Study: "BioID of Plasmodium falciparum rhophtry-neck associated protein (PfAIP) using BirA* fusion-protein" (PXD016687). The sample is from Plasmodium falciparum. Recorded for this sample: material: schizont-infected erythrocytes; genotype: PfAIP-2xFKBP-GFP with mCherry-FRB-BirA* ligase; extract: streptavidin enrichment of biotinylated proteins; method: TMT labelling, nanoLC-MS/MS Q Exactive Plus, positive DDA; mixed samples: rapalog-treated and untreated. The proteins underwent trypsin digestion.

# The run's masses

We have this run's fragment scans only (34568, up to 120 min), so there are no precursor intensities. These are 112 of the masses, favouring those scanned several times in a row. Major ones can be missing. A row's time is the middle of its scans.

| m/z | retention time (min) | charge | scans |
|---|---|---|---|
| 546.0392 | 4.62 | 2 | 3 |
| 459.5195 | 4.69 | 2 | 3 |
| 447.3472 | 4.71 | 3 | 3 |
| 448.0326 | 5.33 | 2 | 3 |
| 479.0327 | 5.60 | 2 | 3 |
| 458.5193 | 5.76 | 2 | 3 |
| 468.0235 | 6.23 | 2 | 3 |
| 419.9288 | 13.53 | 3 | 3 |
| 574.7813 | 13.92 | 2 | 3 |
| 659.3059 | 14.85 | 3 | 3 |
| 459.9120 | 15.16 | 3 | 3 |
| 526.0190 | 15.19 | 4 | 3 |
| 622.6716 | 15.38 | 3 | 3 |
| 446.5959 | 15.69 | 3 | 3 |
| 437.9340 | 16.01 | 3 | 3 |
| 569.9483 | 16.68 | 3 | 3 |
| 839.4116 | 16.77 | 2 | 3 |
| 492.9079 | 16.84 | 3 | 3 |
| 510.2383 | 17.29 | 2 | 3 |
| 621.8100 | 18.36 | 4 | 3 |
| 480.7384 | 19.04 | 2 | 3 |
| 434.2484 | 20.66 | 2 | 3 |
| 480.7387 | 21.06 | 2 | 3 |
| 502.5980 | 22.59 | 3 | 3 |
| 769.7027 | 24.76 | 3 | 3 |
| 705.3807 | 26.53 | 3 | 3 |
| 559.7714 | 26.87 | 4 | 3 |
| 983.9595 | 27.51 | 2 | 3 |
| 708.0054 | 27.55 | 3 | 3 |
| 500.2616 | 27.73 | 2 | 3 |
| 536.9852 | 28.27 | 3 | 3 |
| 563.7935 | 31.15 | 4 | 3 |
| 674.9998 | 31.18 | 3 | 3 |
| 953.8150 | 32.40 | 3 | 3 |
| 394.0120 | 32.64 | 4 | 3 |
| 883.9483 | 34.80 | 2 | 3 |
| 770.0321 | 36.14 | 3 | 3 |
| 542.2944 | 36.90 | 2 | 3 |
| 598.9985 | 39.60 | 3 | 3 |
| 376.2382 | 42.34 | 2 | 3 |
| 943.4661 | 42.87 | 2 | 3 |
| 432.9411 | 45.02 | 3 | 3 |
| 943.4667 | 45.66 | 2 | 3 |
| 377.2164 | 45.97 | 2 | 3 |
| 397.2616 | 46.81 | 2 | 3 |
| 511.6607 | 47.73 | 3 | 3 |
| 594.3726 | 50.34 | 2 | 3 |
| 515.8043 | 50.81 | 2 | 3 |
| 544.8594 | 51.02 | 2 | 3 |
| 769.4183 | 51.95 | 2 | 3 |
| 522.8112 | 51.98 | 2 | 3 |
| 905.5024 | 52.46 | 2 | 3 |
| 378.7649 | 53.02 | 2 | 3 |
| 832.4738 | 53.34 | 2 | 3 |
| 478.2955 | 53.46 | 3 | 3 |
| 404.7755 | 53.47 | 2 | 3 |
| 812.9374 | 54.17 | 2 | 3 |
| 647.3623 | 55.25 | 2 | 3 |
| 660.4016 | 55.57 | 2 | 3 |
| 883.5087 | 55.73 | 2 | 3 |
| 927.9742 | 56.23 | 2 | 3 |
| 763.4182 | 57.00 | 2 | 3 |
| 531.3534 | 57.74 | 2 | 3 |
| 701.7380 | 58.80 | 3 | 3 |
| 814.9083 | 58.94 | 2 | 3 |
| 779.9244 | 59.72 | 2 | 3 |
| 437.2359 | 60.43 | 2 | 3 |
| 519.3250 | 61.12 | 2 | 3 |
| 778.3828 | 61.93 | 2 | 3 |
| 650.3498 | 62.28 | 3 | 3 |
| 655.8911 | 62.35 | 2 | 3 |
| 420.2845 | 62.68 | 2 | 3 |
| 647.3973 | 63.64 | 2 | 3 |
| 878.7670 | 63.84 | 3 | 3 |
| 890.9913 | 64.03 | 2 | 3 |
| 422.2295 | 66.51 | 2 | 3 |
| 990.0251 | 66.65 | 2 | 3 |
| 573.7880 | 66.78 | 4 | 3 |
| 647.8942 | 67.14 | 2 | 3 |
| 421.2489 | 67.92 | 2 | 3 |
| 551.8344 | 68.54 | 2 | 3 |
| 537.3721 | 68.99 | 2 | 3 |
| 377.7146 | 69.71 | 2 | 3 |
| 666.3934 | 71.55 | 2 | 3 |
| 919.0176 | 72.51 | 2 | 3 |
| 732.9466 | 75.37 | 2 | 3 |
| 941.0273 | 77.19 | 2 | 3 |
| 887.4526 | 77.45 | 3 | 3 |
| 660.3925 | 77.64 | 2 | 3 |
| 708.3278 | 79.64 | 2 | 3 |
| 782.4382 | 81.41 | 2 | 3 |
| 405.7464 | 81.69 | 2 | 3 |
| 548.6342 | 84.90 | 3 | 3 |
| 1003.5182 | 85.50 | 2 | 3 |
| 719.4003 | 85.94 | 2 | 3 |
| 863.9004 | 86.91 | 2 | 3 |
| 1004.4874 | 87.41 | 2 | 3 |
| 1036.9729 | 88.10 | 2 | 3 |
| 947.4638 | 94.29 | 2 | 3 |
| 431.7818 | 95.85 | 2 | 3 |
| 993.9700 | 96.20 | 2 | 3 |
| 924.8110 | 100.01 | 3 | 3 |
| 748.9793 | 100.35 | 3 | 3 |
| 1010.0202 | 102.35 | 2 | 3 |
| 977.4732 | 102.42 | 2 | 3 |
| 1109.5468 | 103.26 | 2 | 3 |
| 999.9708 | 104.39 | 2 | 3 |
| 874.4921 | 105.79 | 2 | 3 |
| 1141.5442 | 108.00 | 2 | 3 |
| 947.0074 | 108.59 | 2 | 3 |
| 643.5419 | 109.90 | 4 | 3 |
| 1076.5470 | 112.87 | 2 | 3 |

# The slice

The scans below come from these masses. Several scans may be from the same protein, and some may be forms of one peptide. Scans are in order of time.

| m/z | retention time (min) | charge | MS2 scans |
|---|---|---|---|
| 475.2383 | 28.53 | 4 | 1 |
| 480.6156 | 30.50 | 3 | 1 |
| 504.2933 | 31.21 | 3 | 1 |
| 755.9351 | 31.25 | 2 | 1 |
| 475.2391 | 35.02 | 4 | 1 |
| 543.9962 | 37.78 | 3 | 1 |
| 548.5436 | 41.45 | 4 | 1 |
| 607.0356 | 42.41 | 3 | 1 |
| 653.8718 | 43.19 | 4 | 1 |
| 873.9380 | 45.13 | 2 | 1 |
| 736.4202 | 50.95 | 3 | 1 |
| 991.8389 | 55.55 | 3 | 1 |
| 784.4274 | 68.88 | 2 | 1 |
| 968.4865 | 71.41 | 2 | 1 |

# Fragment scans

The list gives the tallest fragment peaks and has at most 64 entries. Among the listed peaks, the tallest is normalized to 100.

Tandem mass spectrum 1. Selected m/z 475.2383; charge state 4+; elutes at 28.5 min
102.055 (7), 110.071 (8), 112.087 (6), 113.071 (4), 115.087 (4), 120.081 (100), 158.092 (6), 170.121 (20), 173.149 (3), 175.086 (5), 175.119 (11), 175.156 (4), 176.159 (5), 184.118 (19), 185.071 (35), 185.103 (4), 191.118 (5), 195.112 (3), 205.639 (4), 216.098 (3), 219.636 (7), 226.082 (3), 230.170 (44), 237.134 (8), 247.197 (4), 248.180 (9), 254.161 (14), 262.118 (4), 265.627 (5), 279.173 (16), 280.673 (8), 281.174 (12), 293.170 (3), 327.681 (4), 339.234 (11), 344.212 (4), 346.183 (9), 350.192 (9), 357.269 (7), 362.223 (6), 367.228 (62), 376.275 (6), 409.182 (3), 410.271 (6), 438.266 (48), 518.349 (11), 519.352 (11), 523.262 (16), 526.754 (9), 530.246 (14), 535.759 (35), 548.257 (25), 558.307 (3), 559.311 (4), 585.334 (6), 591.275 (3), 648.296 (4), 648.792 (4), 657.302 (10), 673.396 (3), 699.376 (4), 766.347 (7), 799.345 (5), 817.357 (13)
Ion assignments:
m/z 175.119: y1+
m/z 346.183: y3+
m/z 548.257: y4+
m/z 817.357: y7+
m/z 409.182: y7++
m/z 535.759: y9++
m/z 657.302: y11++
m/z 766.347: y13++
m/z 367.228: b1+
m/z 184.118: b1++
m/z 438.266: b2+
m/z 219.636: b2++
m/z 585.334: b3+
m/z 293.170: b3++
m/z 699.376: b4+
m/z 350.192: b4++
m/z 158.092: y1-NH3+
m/z 530.246: y4-H2O+
m/z 799.345: y7-H2O+
m/z 526.754: y9-H2O++
m/z 591.275: y10-H2O++
m/z 648.296: y11-H2O++
m/z 648.792: y11-NH3++
m/z 339.234: a1+
m/z 410.271: a2+
m/z 254.161: internal-PR
m/z 262.118: internal-FN
m/z 523.262: internal-PRPGD
m/z 102.055: imm E
m/z 110.071: imm H
m/z 112.087: imm R-NH3
m/z 120.081: imm F
m/z 230.170: cleaved tag
Candidate: (+229.16)-HAFNEPRPGDW(+15.99)GNR
Chance of being right: 0.90
Lower-ranked matches: none found
Source protein: 60S ribosomal protein L7, putative (PF3D7_0307200, O97250)

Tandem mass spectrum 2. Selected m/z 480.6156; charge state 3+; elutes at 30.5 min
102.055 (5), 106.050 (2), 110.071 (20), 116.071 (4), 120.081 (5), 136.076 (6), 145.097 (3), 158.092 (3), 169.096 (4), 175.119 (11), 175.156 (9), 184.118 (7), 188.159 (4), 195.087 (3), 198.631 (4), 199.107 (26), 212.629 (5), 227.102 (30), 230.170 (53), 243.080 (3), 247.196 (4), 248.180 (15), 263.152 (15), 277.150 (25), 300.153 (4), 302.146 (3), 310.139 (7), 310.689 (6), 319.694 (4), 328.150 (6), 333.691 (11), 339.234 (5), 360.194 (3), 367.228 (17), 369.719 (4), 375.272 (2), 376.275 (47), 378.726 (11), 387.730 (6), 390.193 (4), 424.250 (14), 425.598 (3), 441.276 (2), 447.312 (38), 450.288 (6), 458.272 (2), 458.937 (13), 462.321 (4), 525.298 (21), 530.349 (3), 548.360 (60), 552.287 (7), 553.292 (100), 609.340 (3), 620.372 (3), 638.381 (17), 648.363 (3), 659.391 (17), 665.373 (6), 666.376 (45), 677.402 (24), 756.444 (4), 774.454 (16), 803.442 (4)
Ion assignments:
m/z 376.275: y1+
m/z 447.312: y2+
m/z 548.360: y3+
m/z 677.402: y4+
m/z 774.454: y5+
m/z 387.730: y5++
m/z 367.228: b1+
m/z 184.118: b1++
m/z 424.250: b2+
m/z 212.629: b2++
m/z 553.292: b3+
m/z 277.150: b3++
m/z 666.376: b4+
m/z 333.691: b4++
m/z 530.349: y3-H2O+
m/z 659.391: y4-H2O+
m/z 756.444: y5-H2O+
m/z 378.726: y5-H2O++
m/z 648.363: b4-H2O+
m/z 339.234: a1+
m/z 525.298: a3+
m/z 638.381: a4+
m/z 199.107: internal-PE-CO
m/z 227.102: internal-PE
m/z 300.153: internal-GEL
m/z 310.139: internal-PET-H2O
m/z 328.150: internal-PET
m/z 102.055: imm E
m/z 110.071: imm H
m/z 230.170: cleaved tag
Candidate: (+229.16)-HGELPETAK(+229.16)
Chance of being right: 0.99
Lower-ranked matches: none found
Source protein: Eukaryotic translation initiation factor 4C (PF3D7_1143400, Q8IHT2)

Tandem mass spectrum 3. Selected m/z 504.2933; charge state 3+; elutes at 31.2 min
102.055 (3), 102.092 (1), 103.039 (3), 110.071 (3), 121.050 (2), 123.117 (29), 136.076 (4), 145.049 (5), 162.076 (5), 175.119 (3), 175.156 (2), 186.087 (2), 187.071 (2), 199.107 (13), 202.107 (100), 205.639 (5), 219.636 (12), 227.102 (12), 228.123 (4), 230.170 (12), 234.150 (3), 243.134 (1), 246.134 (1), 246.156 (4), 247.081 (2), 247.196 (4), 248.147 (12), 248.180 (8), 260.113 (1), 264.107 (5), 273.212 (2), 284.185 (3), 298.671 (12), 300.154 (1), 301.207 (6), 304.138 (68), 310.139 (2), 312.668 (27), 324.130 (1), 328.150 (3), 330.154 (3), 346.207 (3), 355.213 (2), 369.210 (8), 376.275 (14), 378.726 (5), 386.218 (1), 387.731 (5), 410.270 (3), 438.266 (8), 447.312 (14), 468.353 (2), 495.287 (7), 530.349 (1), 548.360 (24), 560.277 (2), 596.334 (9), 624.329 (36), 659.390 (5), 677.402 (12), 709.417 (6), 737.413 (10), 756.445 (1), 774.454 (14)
Against scan 2, the neutral mass is about 71.03 Da heavier. Shared peaks include scan 2's y1+, y2+, y3+, y4+, y5+ and y5++. Moved by the same mass, divided by the ion's charge: that scan's b1+ to 438.266 (b2+ here), b1++ to 219.636 (b2++ here), b2+ to 495.287 (b3+ here), b2++ to 248.147 (b3++ here), b3+ to 624.329 (b4+ here).
Ion assignments:
m/z 376.275: y1+
m/z 447.312: y2+
m/z 548.360: y3+
m/z 677.402: y4+
m/z 774.454: y5+
m/z 387.731: y5++
m/z 301.207: b1+
m/z 438.266: b2+
m/z 219.636: b2++
m/z 495.287: b3+
m/z 248.147: b3++
m/z 624.329: b4+
m/z 312.668: b4++
m/z 737.413: b5+
m/z 369.210: b5++
m/z 530.349: y3-H2O+
m/z 659.390: y4-H2O+
m/z 756.445: y5-H2O+
m/z 378.726: y5-H2O++
m/z 273.212: a1+
m/z 410.270: a2+
m/z 596.334: a4+
m/z 709.417: a5+
m/z 300.154: internal-GEL
m/z 310.139: internal-PET-H2O
m/z 324.130: internal-HGE
m/z 328.150: internal-PET
m/z 102.055: imm E
m/z 110.071: imm H
m/z 230.170: cleaved tag
Candidate: (+229.16)-AHGELPETAK(+229.16)
Chance of being right: 0.99
Lower-ranked matches: none found
Source protein: Eukaryotic translation initiation factor 4C (PF3D7_1143400, Q8IHT2)

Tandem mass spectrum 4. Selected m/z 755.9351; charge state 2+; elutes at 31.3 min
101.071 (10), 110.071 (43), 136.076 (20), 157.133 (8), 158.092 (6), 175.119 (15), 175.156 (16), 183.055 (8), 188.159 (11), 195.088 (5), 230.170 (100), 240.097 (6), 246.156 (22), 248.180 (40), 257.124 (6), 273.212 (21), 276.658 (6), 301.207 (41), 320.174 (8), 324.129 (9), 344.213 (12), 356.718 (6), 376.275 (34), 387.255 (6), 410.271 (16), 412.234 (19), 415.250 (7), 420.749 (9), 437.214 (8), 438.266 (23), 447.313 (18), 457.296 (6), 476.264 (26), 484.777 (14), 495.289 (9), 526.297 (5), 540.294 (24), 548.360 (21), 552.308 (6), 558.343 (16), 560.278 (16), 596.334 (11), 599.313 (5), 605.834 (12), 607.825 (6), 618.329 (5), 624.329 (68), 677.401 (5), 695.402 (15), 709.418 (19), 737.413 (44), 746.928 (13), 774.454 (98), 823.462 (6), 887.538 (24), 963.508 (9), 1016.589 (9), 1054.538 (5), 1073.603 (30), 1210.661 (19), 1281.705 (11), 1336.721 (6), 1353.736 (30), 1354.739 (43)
The same neutral mass as scan 3, in a different charge state and at about the same time. Recurring here: that scan's b3+, b4+, b5+, y1+, y2+, y3+, y4+ and y5+.
Ion assignments:
m/z 376.275: y1+
m/z 447.313: y2+
m/z 548.360: y3+
m/z 677.401: y4+
m/z 774.454: y5+
m/z 887.538: y6+
m/z 1016.589: y7+
m/z 1073.603: y8+
m/z 1210.661: y9+
m/z 605.834: y9++
m/z 301.207: b1+
m/z 438.266: b2+
m/z 495.289: b3+
m/z 624.329: b4+
m/z 737.413: b5+
m/z 963.508: b7+
m/z 273.212: a1+
m/z 410.271: a2+
m/z 596.334: a4+
m/z 709.418: a5+
m/z 746.928: parent-H2O++
m/z 195.088: internal-HG
m/z 324.129: internal-HGE
m/z 437.214: internal-HGEL
m/z 110.071: imm H
m/z 230.170: cleaved tag
Candidate: (+229.16)-AHGELPETAK(+229.16)
Chance of being right: 0.99
Lower-ranked matches: none found
Source protein: Eukaryotic translation initiation factor 4C (PF3D7_1143400, Q8IHT2)

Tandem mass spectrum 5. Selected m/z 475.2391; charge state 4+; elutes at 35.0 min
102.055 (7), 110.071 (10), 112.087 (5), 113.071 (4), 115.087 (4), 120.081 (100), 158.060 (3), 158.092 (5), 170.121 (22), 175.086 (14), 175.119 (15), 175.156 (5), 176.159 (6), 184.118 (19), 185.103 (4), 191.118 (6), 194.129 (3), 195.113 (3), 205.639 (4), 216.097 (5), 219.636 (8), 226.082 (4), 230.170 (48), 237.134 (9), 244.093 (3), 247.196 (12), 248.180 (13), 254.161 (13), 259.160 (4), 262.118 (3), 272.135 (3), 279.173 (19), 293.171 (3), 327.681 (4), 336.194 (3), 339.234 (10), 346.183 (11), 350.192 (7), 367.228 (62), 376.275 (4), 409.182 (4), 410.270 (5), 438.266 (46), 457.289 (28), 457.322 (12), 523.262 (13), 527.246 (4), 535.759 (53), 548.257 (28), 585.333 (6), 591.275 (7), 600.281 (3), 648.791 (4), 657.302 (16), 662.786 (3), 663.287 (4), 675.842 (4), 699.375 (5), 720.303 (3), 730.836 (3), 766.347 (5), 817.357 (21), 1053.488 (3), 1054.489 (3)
Same precursor as scan 1, but 6 min later. Shared peaks include that scan's y1+, y3+, y4+, y7+, y7++, y9++, y11++ and y13++.
Ion assignments:
m/z 175.119: y1+
m/z 346.183: y3+
m/z 548.257: y4+
m/z 663.287: y5+
m/z 720.303: y6+
m/z 817.357: y7+
m/z 409.182: y7++
m/z 535.759: y9++
m/z 600.281: y10++
m/z 657.302: y11++
m/z 730.836: y12++
m/z 766.347: y13++
m/z 367.228: b1+
m/z 184.118: b1++
m/z 438.266: b2+
m/z 219.636: b2++
m/z 585.333: b3+
m/z 293.171: b3++
m/z 699.375: b4+
m/z 350.192: b4++
m/z 675.842: b10++
m/z 158.092: y1-NH3+
m/z 272.135: y2-NH3+
m/z 1053.488: y9-NH3+
m/z 527.246: y9-NH3++
m/z 591.275: y10-H2O++
m/z 648.791: y11-NH3++
m/z 339.234: a1+
m/z 410.270: a2+
m/z 216.097: internal-NE-CO
m/z 226.082: internal-NE-H2O
m/z 244.093: internal-NE
m/z 254.161: internal-PR
m/z 262.118: internal-FN
m/z 523.262: internal-PRPGD
m/z 102.055: imm E
m/z 110.071: imm H
m/z 112.087: imm R-NH3
m/z 120.081: imm F
m/z 230.170: cleaved tag
m/z 1054.489: y9-NH3+ 13C
Candidate: (+229.16)-HAFNEPRPGDW(+15.99)GNR
Chance of being right: 0.90
Lower-ranked matches: none found
Source protein: 60S ribosomal protein L7, putative (PF3D7_0307200, O97250)

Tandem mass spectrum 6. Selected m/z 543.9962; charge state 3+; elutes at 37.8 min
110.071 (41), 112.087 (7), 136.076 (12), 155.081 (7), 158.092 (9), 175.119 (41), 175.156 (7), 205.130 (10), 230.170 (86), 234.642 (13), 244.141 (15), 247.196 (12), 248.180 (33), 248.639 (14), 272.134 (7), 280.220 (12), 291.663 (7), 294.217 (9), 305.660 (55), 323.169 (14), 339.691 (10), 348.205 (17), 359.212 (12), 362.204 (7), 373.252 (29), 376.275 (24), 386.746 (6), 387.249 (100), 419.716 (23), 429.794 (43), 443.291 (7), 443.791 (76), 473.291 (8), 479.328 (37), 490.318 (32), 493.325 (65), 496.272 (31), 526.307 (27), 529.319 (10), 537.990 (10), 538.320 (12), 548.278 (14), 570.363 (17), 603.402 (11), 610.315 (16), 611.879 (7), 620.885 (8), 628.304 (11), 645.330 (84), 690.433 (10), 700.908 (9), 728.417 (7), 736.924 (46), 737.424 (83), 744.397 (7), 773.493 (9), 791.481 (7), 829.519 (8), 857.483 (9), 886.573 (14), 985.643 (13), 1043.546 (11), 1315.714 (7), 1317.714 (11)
Ion assignments:
m/z 175.119: y1+
m/z 548.278: y5+
m/z 645.330: y6+
m/z 323.169: y6++
m/z 744.397: y7+
m/z 857.483: y8+
m/z 1043.546: y10+
m/z 294.217: b1++
m/z 773.493: b3+
m/z 387.249: b3++
m/z 886.573: b4+
m/z 443.791: b4++
m/z 985.643: b5+
m/z 493.325: b5++
m/z 570.363: b7++
m/z 620.885: b8++
m/z 158.092: y1-NH3+
m/z 272.134: y2-NH3+
m/z 628.304: y6-NH3+
m/z 611.879: b8-H2O++
m/z 537.990: parent-H2O+++
m/z 538.320: parent-NH3+++
m/z 112.087: imm R-NH3
m/z 230.170: cleaved tag
Candidate: (+229.16)-K(+229.16)GELVPGTTNR
Chance of being right: 0.99
Lower-ranked matches: none found
Source protein: RNA-binding protein Nova-1, putative (PF3D7_1415300, Q8ILU3)

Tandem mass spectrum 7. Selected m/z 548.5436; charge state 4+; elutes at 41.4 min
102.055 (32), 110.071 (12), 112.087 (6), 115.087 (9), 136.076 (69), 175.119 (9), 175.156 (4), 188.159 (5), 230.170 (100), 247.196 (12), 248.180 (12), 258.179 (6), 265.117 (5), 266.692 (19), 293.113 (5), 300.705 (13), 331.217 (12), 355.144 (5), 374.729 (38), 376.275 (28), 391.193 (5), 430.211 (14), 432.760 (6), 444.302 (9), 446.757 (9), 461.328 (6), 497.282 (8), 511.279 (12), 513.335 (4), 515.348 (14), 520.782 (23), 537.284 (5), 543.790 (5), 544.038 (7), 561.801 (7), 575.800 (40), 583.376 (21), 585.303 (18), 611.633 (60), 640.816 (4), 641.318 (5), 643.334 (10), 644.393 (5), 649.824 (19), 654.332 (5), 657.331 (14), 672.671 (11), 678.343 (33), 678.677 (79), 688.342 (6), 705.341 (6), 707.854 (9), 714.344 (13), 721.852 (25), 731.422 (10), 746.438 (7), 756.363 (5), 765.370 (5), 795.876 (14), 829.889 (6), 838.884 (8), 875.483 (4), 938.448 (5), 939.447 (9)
Ion assignments:
m/z 376.275: y1+
m/z 266.692: y2++
m/z 374.729: y4++
m/z 520.782: y6++
m/z 585.303: y7++
m/z 649.824: y8++
m/z 714.344: y9++
m/z 795.876: y10++
m/z 331.217: b1+
m/z 444.302: b2+
m/z 300.705: b3++
m/z 446.757: b5++
m/z 511.279: b6++
m/z 575.800: b7++
m/z 657.331: b8++
m/z 721.852: b9++
m/z 765.370: b10++
m/z 829.889: b11++
m/z 515.348: y2-NH3+
m/z 258.179: y2-NH3++
m/z 644.393: y3-NH3+
m/z 731.422: y4-NH3+
m/z 640.816: y8-H2O++
m/z 705.341: y9-H2O++
m/z 583.376: b3-NH3+
m/z 746.438: b4-NH3+
m/z 875.483: b5-NH3+
m/z 756.363: b10-H2O++
m/z 543.790: parent-H2O++++
m/z 544.038: parent-NH3++++
m/z 265.117: internal-YE-CO
m/z 293.113: internal-YE
m/z 102.055: imm E
m/z 112.087: imm R-NH3
m/z 136.076: imm Y
m/z 230.170: cleaved tag
m/z 641.318: y8-H2O++ 13C
Candidate: (+229.16)-TLRYEEEYESERK(+229.16) isolated at M+1
Chance of being right: 0.99
Lower-ranked matches: none found
Source protein: 60S ribosomal protein L7, putative (PF3D7_0307200, O97250)

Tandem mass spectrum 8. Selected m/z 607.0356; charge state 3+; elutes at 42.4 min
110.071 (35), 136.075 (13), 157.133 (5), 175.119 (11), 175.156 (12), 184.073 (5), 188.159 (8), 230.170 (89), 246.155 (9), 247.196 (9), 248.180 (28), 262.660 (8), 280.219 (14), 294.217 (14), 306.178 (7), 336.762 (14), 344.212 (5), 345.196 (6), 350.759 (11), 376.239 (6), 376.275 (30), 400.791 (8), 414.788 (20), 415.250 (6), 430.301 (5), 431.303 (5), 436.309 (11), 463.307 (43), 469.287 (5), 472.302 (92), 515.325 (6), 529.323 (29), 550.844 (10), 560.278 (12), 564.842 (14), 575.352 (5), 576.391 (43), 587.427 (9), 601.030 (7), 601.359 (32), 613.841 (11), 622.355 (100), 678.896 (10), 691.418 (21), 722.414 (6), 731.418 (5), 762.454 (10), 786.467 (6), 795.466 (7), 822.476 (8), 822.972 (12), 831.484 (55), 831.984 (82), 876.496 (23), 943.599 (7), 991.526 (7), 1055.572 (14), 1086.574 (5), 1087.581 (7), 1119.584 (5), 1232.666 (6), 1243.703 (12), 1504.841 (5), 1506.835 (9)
Ion assignments:
m/z 376.275: y1+
m/z 463.307: y2+
m/z 576.391: y3+
m/z 691.418: y4+
m/z 762.454: y5+
m/z 876.496: y6+
m/z 991.526: y7+
m/z 1119.584: y8+
m/z 1232.666: y9+
m/z 587.427: b1+
m/z 294.217: b1++
m/z 350.759: b2++
m/z 414.788: b3++
m/z 943.599: b4+
m/z 472.302: b4++
m/z 529.323: b5++
m/z 564.842: b6++
m/z 1243.703: b7+
m/z 622.355: b7++
m/z 678.896: b8++
m/z 722.414: b9++
m/z 613.841: b7-NH3++
m/z 601.030: parent-H2O+++
m/z 601.359: parent-NH3+++
m/z 230.170: cleaved tag
Candidate: (+229.16)-K(+229.16)IQDNADISK(+229.16)
Chance of being right: 0.99
Lower-ranked matches: none found
Source protein: 60S ribosomal protein L7, putative (PF3D7_0307200, O97250)

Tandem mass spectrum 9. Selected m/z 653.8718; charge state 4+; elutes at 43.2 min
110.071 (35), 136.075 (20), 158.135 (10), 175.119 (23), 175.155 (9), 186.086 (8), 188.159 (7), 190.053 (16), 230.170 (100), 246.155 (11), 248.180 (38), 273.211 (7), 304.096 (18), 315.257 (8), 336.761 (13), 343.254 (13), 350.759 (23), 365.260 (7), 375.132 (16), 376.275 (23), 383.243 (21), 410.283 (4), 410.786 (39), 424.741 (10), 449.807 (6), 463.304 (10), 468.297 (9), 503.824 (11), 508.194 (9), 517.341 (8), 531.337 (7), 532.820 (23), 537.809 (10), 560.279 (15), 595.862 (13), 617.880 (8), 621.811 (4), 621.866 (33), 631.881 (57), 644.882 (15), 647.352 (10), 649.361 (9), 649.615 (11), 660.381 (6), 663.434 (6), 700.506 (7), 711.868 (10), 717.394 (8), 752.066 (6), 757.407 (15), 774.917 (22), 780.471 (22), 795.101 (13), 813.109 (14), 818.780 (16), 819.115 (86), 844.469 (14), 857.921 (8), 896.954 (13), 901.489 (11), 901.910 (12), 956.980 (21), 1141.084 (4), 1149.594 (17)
Ion assignments:
m/z 376.275: y1+
m/z 463.304: y2+
m/z 410.786: y3++
m/z 468.297: y4++
m/z 532.820: y5++
m/z 647.352: y7++
m/z 711.868: y8++
m/z 857.921: y10++
m/z 956.980: y12++
m/z 757.407: y13+++
m/z 343.254: b1+
m/z 700.506: b2+
m/z 350.759: b2++
m/z 449.807: b4++
m/z 531.337: b5++
m/z 595.862: b6++
m/z 660.381: b7++
m/z 717.394: b8++
m/z 774.917: b9++
m/z 896.954: b11++
m/z 315.257: a1+
m/z 649.361: parent-H2O++++
m/z 649.615: parent-NH3++++
m/z 136.075: imm Y
m/z 230.170: cleaved tag
Candidate: (+229.16)-IK(+229.16)PTYEENDEDK(+229.16)SK(+229.16)
Chance of being right: 0.99
Lower-ranked matches: none found
Source protein: Antigen 332, DBL-like protein (PF3D7_1149000, Q8IHN4)

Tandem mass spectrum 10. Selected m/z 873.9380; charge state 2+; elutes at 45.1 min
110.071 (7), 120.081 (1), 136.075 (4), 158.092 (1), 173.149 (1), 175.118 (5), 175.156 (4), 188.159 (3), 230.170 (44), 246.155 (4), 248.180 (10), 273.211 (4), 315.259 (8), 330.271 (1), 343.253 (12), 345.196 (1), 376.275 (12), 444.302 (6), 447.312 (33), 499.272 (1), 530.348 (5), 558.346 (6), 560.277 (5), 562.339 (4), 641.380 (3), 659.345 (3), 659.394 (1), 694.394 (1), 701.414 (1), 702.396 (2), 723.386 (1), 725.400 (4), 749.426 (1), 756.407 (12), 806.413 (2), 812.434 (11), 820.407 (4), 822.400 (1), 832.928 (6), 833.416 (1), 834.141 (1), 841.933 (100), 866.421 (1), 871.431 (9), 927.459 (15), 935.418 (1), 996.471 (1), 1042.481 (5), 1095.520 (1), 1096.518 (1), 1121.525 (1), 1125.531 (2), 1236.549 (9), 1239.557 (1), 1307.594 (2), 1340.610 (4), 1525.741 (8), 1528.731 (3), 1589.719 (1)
Ion assignments:
m/z 376.275: y1+
m/z 447.312: y2+
m/z 562.339: y3+
m/z 725.400: y4+
m/z 812.434: y5+
m/z 927.459: y6+
m/z 1042.481: y7+
m/z 343.253: b1+
m/z 444.302: b2+
m/z 558.346: b3+
m/z 820.407: b5+
m/z 1125.531: y8-CH4SO+
m/z 1340.610: y10-CH4SO+
m/z 641.380: b4-CH4SO+
m/z 756.407: b5-CH4SO+
m/z 871.431: b6-CH4SO+
m/z 1121.525: b8-CH4SO+
m/z 1236.549: b9-CH4SO+
m/z 1307.594: b10-CH4SO+
m/z 315.259: a1+
m/z 530.348: a3+
m/z 841.933: parent-CH4SO++
m/z 136.075: imm Y
m/z 230.170: cleaved tag
Candidate: (+229.16)-LTNM(+15.99)N(+0.98)DSYDAK(+229.16)
Chance of being right: 0.99
Lower-ranked matches: none found
Source protein: Uncharacterized protein (Q9NFH5)

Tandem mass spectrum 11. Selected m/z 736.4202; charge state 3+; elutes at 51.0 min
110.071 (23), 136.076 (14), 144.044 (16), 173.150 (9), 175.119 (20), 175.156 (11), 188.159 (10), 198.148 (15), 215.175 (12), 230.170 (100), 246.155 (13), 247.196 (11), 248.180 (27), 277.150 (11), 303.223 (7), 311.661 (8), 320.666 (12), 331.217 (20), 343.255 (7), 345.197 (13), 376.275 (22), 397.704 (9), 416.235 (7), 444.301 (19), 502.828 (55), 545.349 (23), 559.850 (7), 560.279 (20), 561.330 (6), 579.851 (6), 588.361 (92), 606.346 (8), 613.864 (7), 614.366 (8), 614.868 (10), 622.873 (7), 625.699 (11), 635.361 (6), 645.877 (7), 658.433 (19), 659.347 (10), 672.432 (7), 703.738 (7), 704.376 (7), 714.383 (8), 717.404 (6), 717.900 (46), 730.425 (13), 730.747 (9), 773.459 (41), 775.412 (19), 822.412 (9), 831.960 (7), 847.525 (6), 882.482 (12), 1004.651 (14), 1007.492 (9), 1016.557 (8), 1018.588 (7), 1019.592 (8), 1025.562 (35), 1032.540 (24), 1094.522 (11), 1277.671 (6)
Ion assignments:
m/z 376.275: y1+
m/z 1004.651: y5+
m/z 502.828: y5++
m/z 559.850: y6++
m/z 588.361: y7++
m/z 645.877: y8++
m/z 717.900: y10++
m/z 775.412: y11++
m/z 831.960: y12++
m/z 882.482: y13++
m/z 331.217: b1+
m/z 444.301: b2+
m/z 545.349: b3+
m/z 658.433: b4+
m/z 773.459: b5+
m/z 1032.540: b8+
m/z 579.851: y7-NH3++
m/z 303.223: a1+
m/z 730.747: parent-NH3+++
m/z 230.170: cleaved tag
Candidate: (+229.16)-TITIN(+0.98)GSN(+0.98)GNPSSK(+229.16)K(+229.16)
Chance of being right: 0.99
Lower-ranked matches: none found
Source protein: Merozoite surface protein P12 (PF12, P19259)

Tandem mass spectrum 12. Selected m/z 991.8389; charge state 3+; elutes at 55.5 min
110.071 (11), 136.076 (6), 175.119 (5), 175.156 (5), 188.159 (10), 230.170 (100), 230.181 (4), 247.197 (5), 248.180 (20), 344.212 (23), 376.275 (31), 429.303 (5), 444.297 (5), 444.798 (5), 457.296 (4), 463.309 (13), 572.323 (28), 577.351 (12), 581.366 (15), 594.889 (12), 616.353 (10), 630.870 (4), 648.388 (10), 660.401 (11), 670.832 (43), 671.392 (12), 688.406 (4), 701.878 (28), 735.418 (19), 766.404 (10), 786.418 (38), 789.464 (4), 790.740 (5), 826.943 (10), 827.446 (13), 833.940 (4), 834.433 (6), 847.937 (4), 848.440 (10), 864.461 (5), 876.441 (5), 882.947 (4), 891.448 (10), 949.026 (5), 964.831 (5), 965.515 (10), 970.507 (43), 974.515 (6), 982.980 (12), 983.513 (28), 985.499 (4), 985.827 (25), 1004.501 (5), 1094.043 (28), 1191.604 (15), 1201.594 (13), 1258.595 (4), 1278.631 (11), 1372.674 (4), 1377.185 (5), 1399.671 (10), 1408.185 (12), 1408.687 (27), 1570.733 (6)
Ion assignments:
m/z 376.275: y1+
m/z 463.309: y2+
m/z 577.351: y3+
m/z 648.388: y4+
m/z 735.418: y5+
m/z 864.461: y6+
m/z 965.515: y7+
m/z 1191.604: y9+
m/z 1278.631: y10+
m/z 1570.733: y12+
m/z 1094.043: y16++
m/z 1258.595: y19++
m/z 344.212: b1+
m/z 457.296: b2+
m/z 572.323: b3+
m/z 671.392: b4+
m/z 786.418: b5+
m/z 701.878: b9++
m/z 766.404: b10++
m/z 847.937: b11++
m/z 891.448: b12++
m/z 1004.501: b14++
m/z 429.303: a2+
m/z 985.499: parent-H2O+++
m/z 985.827: parent-NH3+++
m/z 136.076: imm Y
m/z 230.170: cleaved tag
m/z 848.440: b11++ 13C
Candidate: (+229.16)-NIDVN(+0.98)GSK(+229.16)DEYSPETESANSK(+229.16) isolated at M+1
Chance of being right: 0.90
Lower-ranked matches: none found
Source protein: Antigen 332, DBL-like protein (PF3D7_1149000, Q8IHN4)

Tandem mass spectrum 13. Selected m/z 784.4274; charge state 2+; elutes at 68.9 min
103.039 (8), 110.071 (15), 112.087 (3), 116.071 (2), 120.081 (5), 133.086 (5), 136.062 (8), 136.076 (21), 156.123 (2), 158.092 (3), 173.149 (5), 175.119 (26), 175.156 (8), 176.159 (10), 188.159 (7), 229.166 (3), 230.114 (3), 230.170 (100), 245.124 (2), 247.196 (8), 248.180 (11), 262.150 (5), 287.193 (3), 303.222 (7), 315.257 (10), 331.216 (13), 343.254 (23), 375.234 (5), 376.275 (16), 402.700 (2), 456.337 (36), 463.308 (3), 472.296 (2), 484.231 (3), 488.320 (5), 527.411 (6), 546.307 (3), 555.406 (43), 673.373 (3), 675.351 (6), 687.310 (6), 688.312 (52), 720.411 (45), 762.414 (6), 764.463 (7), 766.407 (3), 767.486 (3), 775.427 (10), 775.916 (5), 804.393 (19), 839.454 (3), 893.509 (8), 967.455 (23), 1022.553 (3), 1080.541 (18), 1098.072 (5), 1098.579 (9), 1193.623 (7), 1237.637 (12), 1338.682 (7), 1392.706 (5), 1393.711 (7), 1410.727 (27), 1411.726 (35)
Ion assignments:
m/z 175.119: y1+
m/z 262.150: y2+
m/z 375.234: y3+
m/z 488.320: y4+
m/z 764.463: y6+
m/z 893.509: y7+
m/z 1022.553: y8+
m/z 1237.637: y10+
m/z 331.216: b1+
m/z 546.307: b3+
m/z 675.351: b4+
m/z 804.393: b5+
m/z 967.455: b6+
m/z 1080.541: b7+
m/z 1193.623: b8+
m/z 158.092: y1-NH3+
m/z 245.124: y2-NH3+
m/z 303.222: a1+
m/z 775.427: parent-H2O++
m/z 775.916: parent-NH3++
m/z 112.087: imm R-NH3
m/z 136.076: imm Y
m/z 230.170: cleaved tag
Candidate: (+229.16)-TTNEEYIILSR
Chance of being right: 0.99
Lower-ranked matches: none found
Source protein: Antigen 332, DBL-like protein (PF3D7_1149000, Q8IHN4)

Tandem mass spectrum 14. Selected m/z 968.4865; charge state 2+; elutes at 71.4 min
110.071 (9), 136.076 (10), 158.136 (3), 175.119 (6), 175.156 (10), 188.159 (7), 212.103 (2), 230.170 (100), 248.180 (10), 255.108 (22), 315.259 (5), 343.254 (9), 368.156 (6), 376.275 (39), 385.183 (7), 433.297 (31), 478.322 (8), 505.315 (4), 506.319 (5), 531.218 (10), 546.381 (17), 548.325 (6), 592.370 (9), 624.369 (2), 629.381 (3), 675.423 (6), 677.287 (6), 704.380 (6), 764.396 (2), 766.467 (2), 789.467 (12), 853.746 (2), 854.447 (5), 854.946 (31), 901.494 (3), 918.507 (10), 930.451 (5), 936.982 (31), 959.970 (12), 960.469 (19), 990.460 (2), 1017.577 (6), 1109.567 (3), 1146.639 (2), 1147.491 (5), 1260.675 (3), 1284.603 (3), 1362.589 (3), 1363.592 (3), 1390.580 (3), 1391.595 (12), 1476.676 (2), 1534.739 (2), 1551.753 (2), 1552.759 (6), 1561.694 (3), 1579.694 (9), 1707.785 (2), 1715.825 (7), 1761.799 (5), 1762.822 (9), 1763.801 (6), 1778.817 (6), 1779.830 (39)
Ion assignments:
m/z 376.275: y1+
m/z 433.297: y2+
m/z 546.381: y3+
m/z 675.423: y4+
m/z 789.467: y5+
m/z 918.507: y6+
m/z 1017.577: y7+
m/z 854.447: y12++
m/z 385.183: b3+
m/z 677.287: b5+
m/z 1147.491: b9+
m/z 1390.580: b11+
m/z 368.156: b3-NH3+
m/z 531.218: b4-NH3+
m/z 1362.589: a11+
m/z 959.970: parent-NH3++
m/z 136.076: imm Y
m/z 230.170: cleaved tag
m/z 960.469: parent-NH3++ 13C
m/z 1363.592: a11+ 13C
Candidate: (+42.01)-ADRYENQVENELGK(+229.16)
Chance of being right: 0.99
Lower-ranked matches: none found
Source protein: 60S ribosomal protein L7, putative (PF3D7_0307200, O97250)

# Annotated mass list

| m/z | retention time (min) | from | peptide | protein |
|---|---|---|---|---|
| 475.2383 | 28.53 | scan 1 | (+229.16)-HAFNEPRPGDW(+15.99)GNR | 60S ribosomal protein L7, putative (O97250) |
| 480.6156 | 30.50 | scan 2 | (+229.16)-HGELPETAK(+229.16) | Eukaryotic translation initiation factor 4C (Q8IHT2) |
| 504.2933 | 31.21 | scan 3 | (+229.16)-AHGELPETAK(+229.16) | Eukaryotic translation initiation factor 4C (Q8IHT2) |
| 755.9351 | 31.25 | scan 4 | (+229.16)-AHGELPETAK(+229.16) | Eukaryotic translation initiation factor 4C (Q8IHT2) |
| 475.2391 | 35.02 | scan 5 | (+229.16)-HAFNEPRPGDW(+15.99)GNR | 60S ribosomal protein L7, putative (O97250) |
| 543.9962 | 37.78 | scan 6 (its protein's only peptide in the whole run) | (+229.16)-K(+229.16)GELVPGTTNR | RNA-binding protein Nova-1, putative (Q8ILU3) (rests on one peptide) |
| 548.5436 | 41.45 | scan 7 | (+229.16)-TLRYEEEYESERK(+229.16) isolated at M+1 | 60S ribosomal protein L7, putative (O97250) |
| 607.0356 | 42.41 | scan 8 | (+229.16)-K(+229.16)IQDNADISK(+229.16) | 60S ribosomal protein L7, putative (O97250) |
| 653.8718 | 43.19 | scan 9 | (+229.16)-IK(+229.16)PTYEENDEDK(+229.16)SK(+229.16) | Antigen 332, DBL-like protein (Q8IHN4) |
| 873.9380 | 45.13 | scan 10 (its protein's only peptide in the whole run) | (+229.16)-LTNM(+15.99)N(+0.98)DSYDAK(+229.16) | Uncharacterized protein (Q9NFH5) (rests on one peptide) |
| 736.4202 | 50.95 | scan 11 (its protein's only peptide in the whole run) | (+229.16)-TITIN(+0.98)GSN(+0.98)GNPSSK(+229.16)K(+229.16) | PF12 (rests on one peptide) |
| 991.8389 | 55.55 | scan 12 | (+229.16)-NIDVN(+0.98)GSK(+229.16)DEYSPETESANSK(+229.16) isolated at M+1 | Antigen 332, DBL-like protein (Q8IHN4) |
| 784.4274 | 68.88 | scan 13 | (+229.16)-TTNEEYIILSR | Antigen 332, DBL-like protein (Q8IHN4) |
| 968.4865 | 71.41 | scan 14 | (+42.01)-ADRYENQVENELGK(+229.16) | 60S ribosomal protein L7, putative (O97250) |

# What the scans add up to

- Scans 1, 5, 7, 8 and 14: 4 peptides of 60S ribosomal protein L7, putative (PF3D7_0307200, O97250). These scans cover residues 2-15, 57-69, 175-184 and 232-245 of its 257 residues.
- Scans 2, 3 and 4: 2 peptides of Eukaryotic translation initiation factor 4C (PF3D7_1143400, Q8IHT2). These scans cover residues 105-114 of its 155 residues.
- Scans 9, 12 and 13: 3 peptides of Antigen 332, DBL-like protein (PF3D7_1149000, Q8IHN4). These scans cover residues 401-435 and 5791-5801 of its 6093 residues.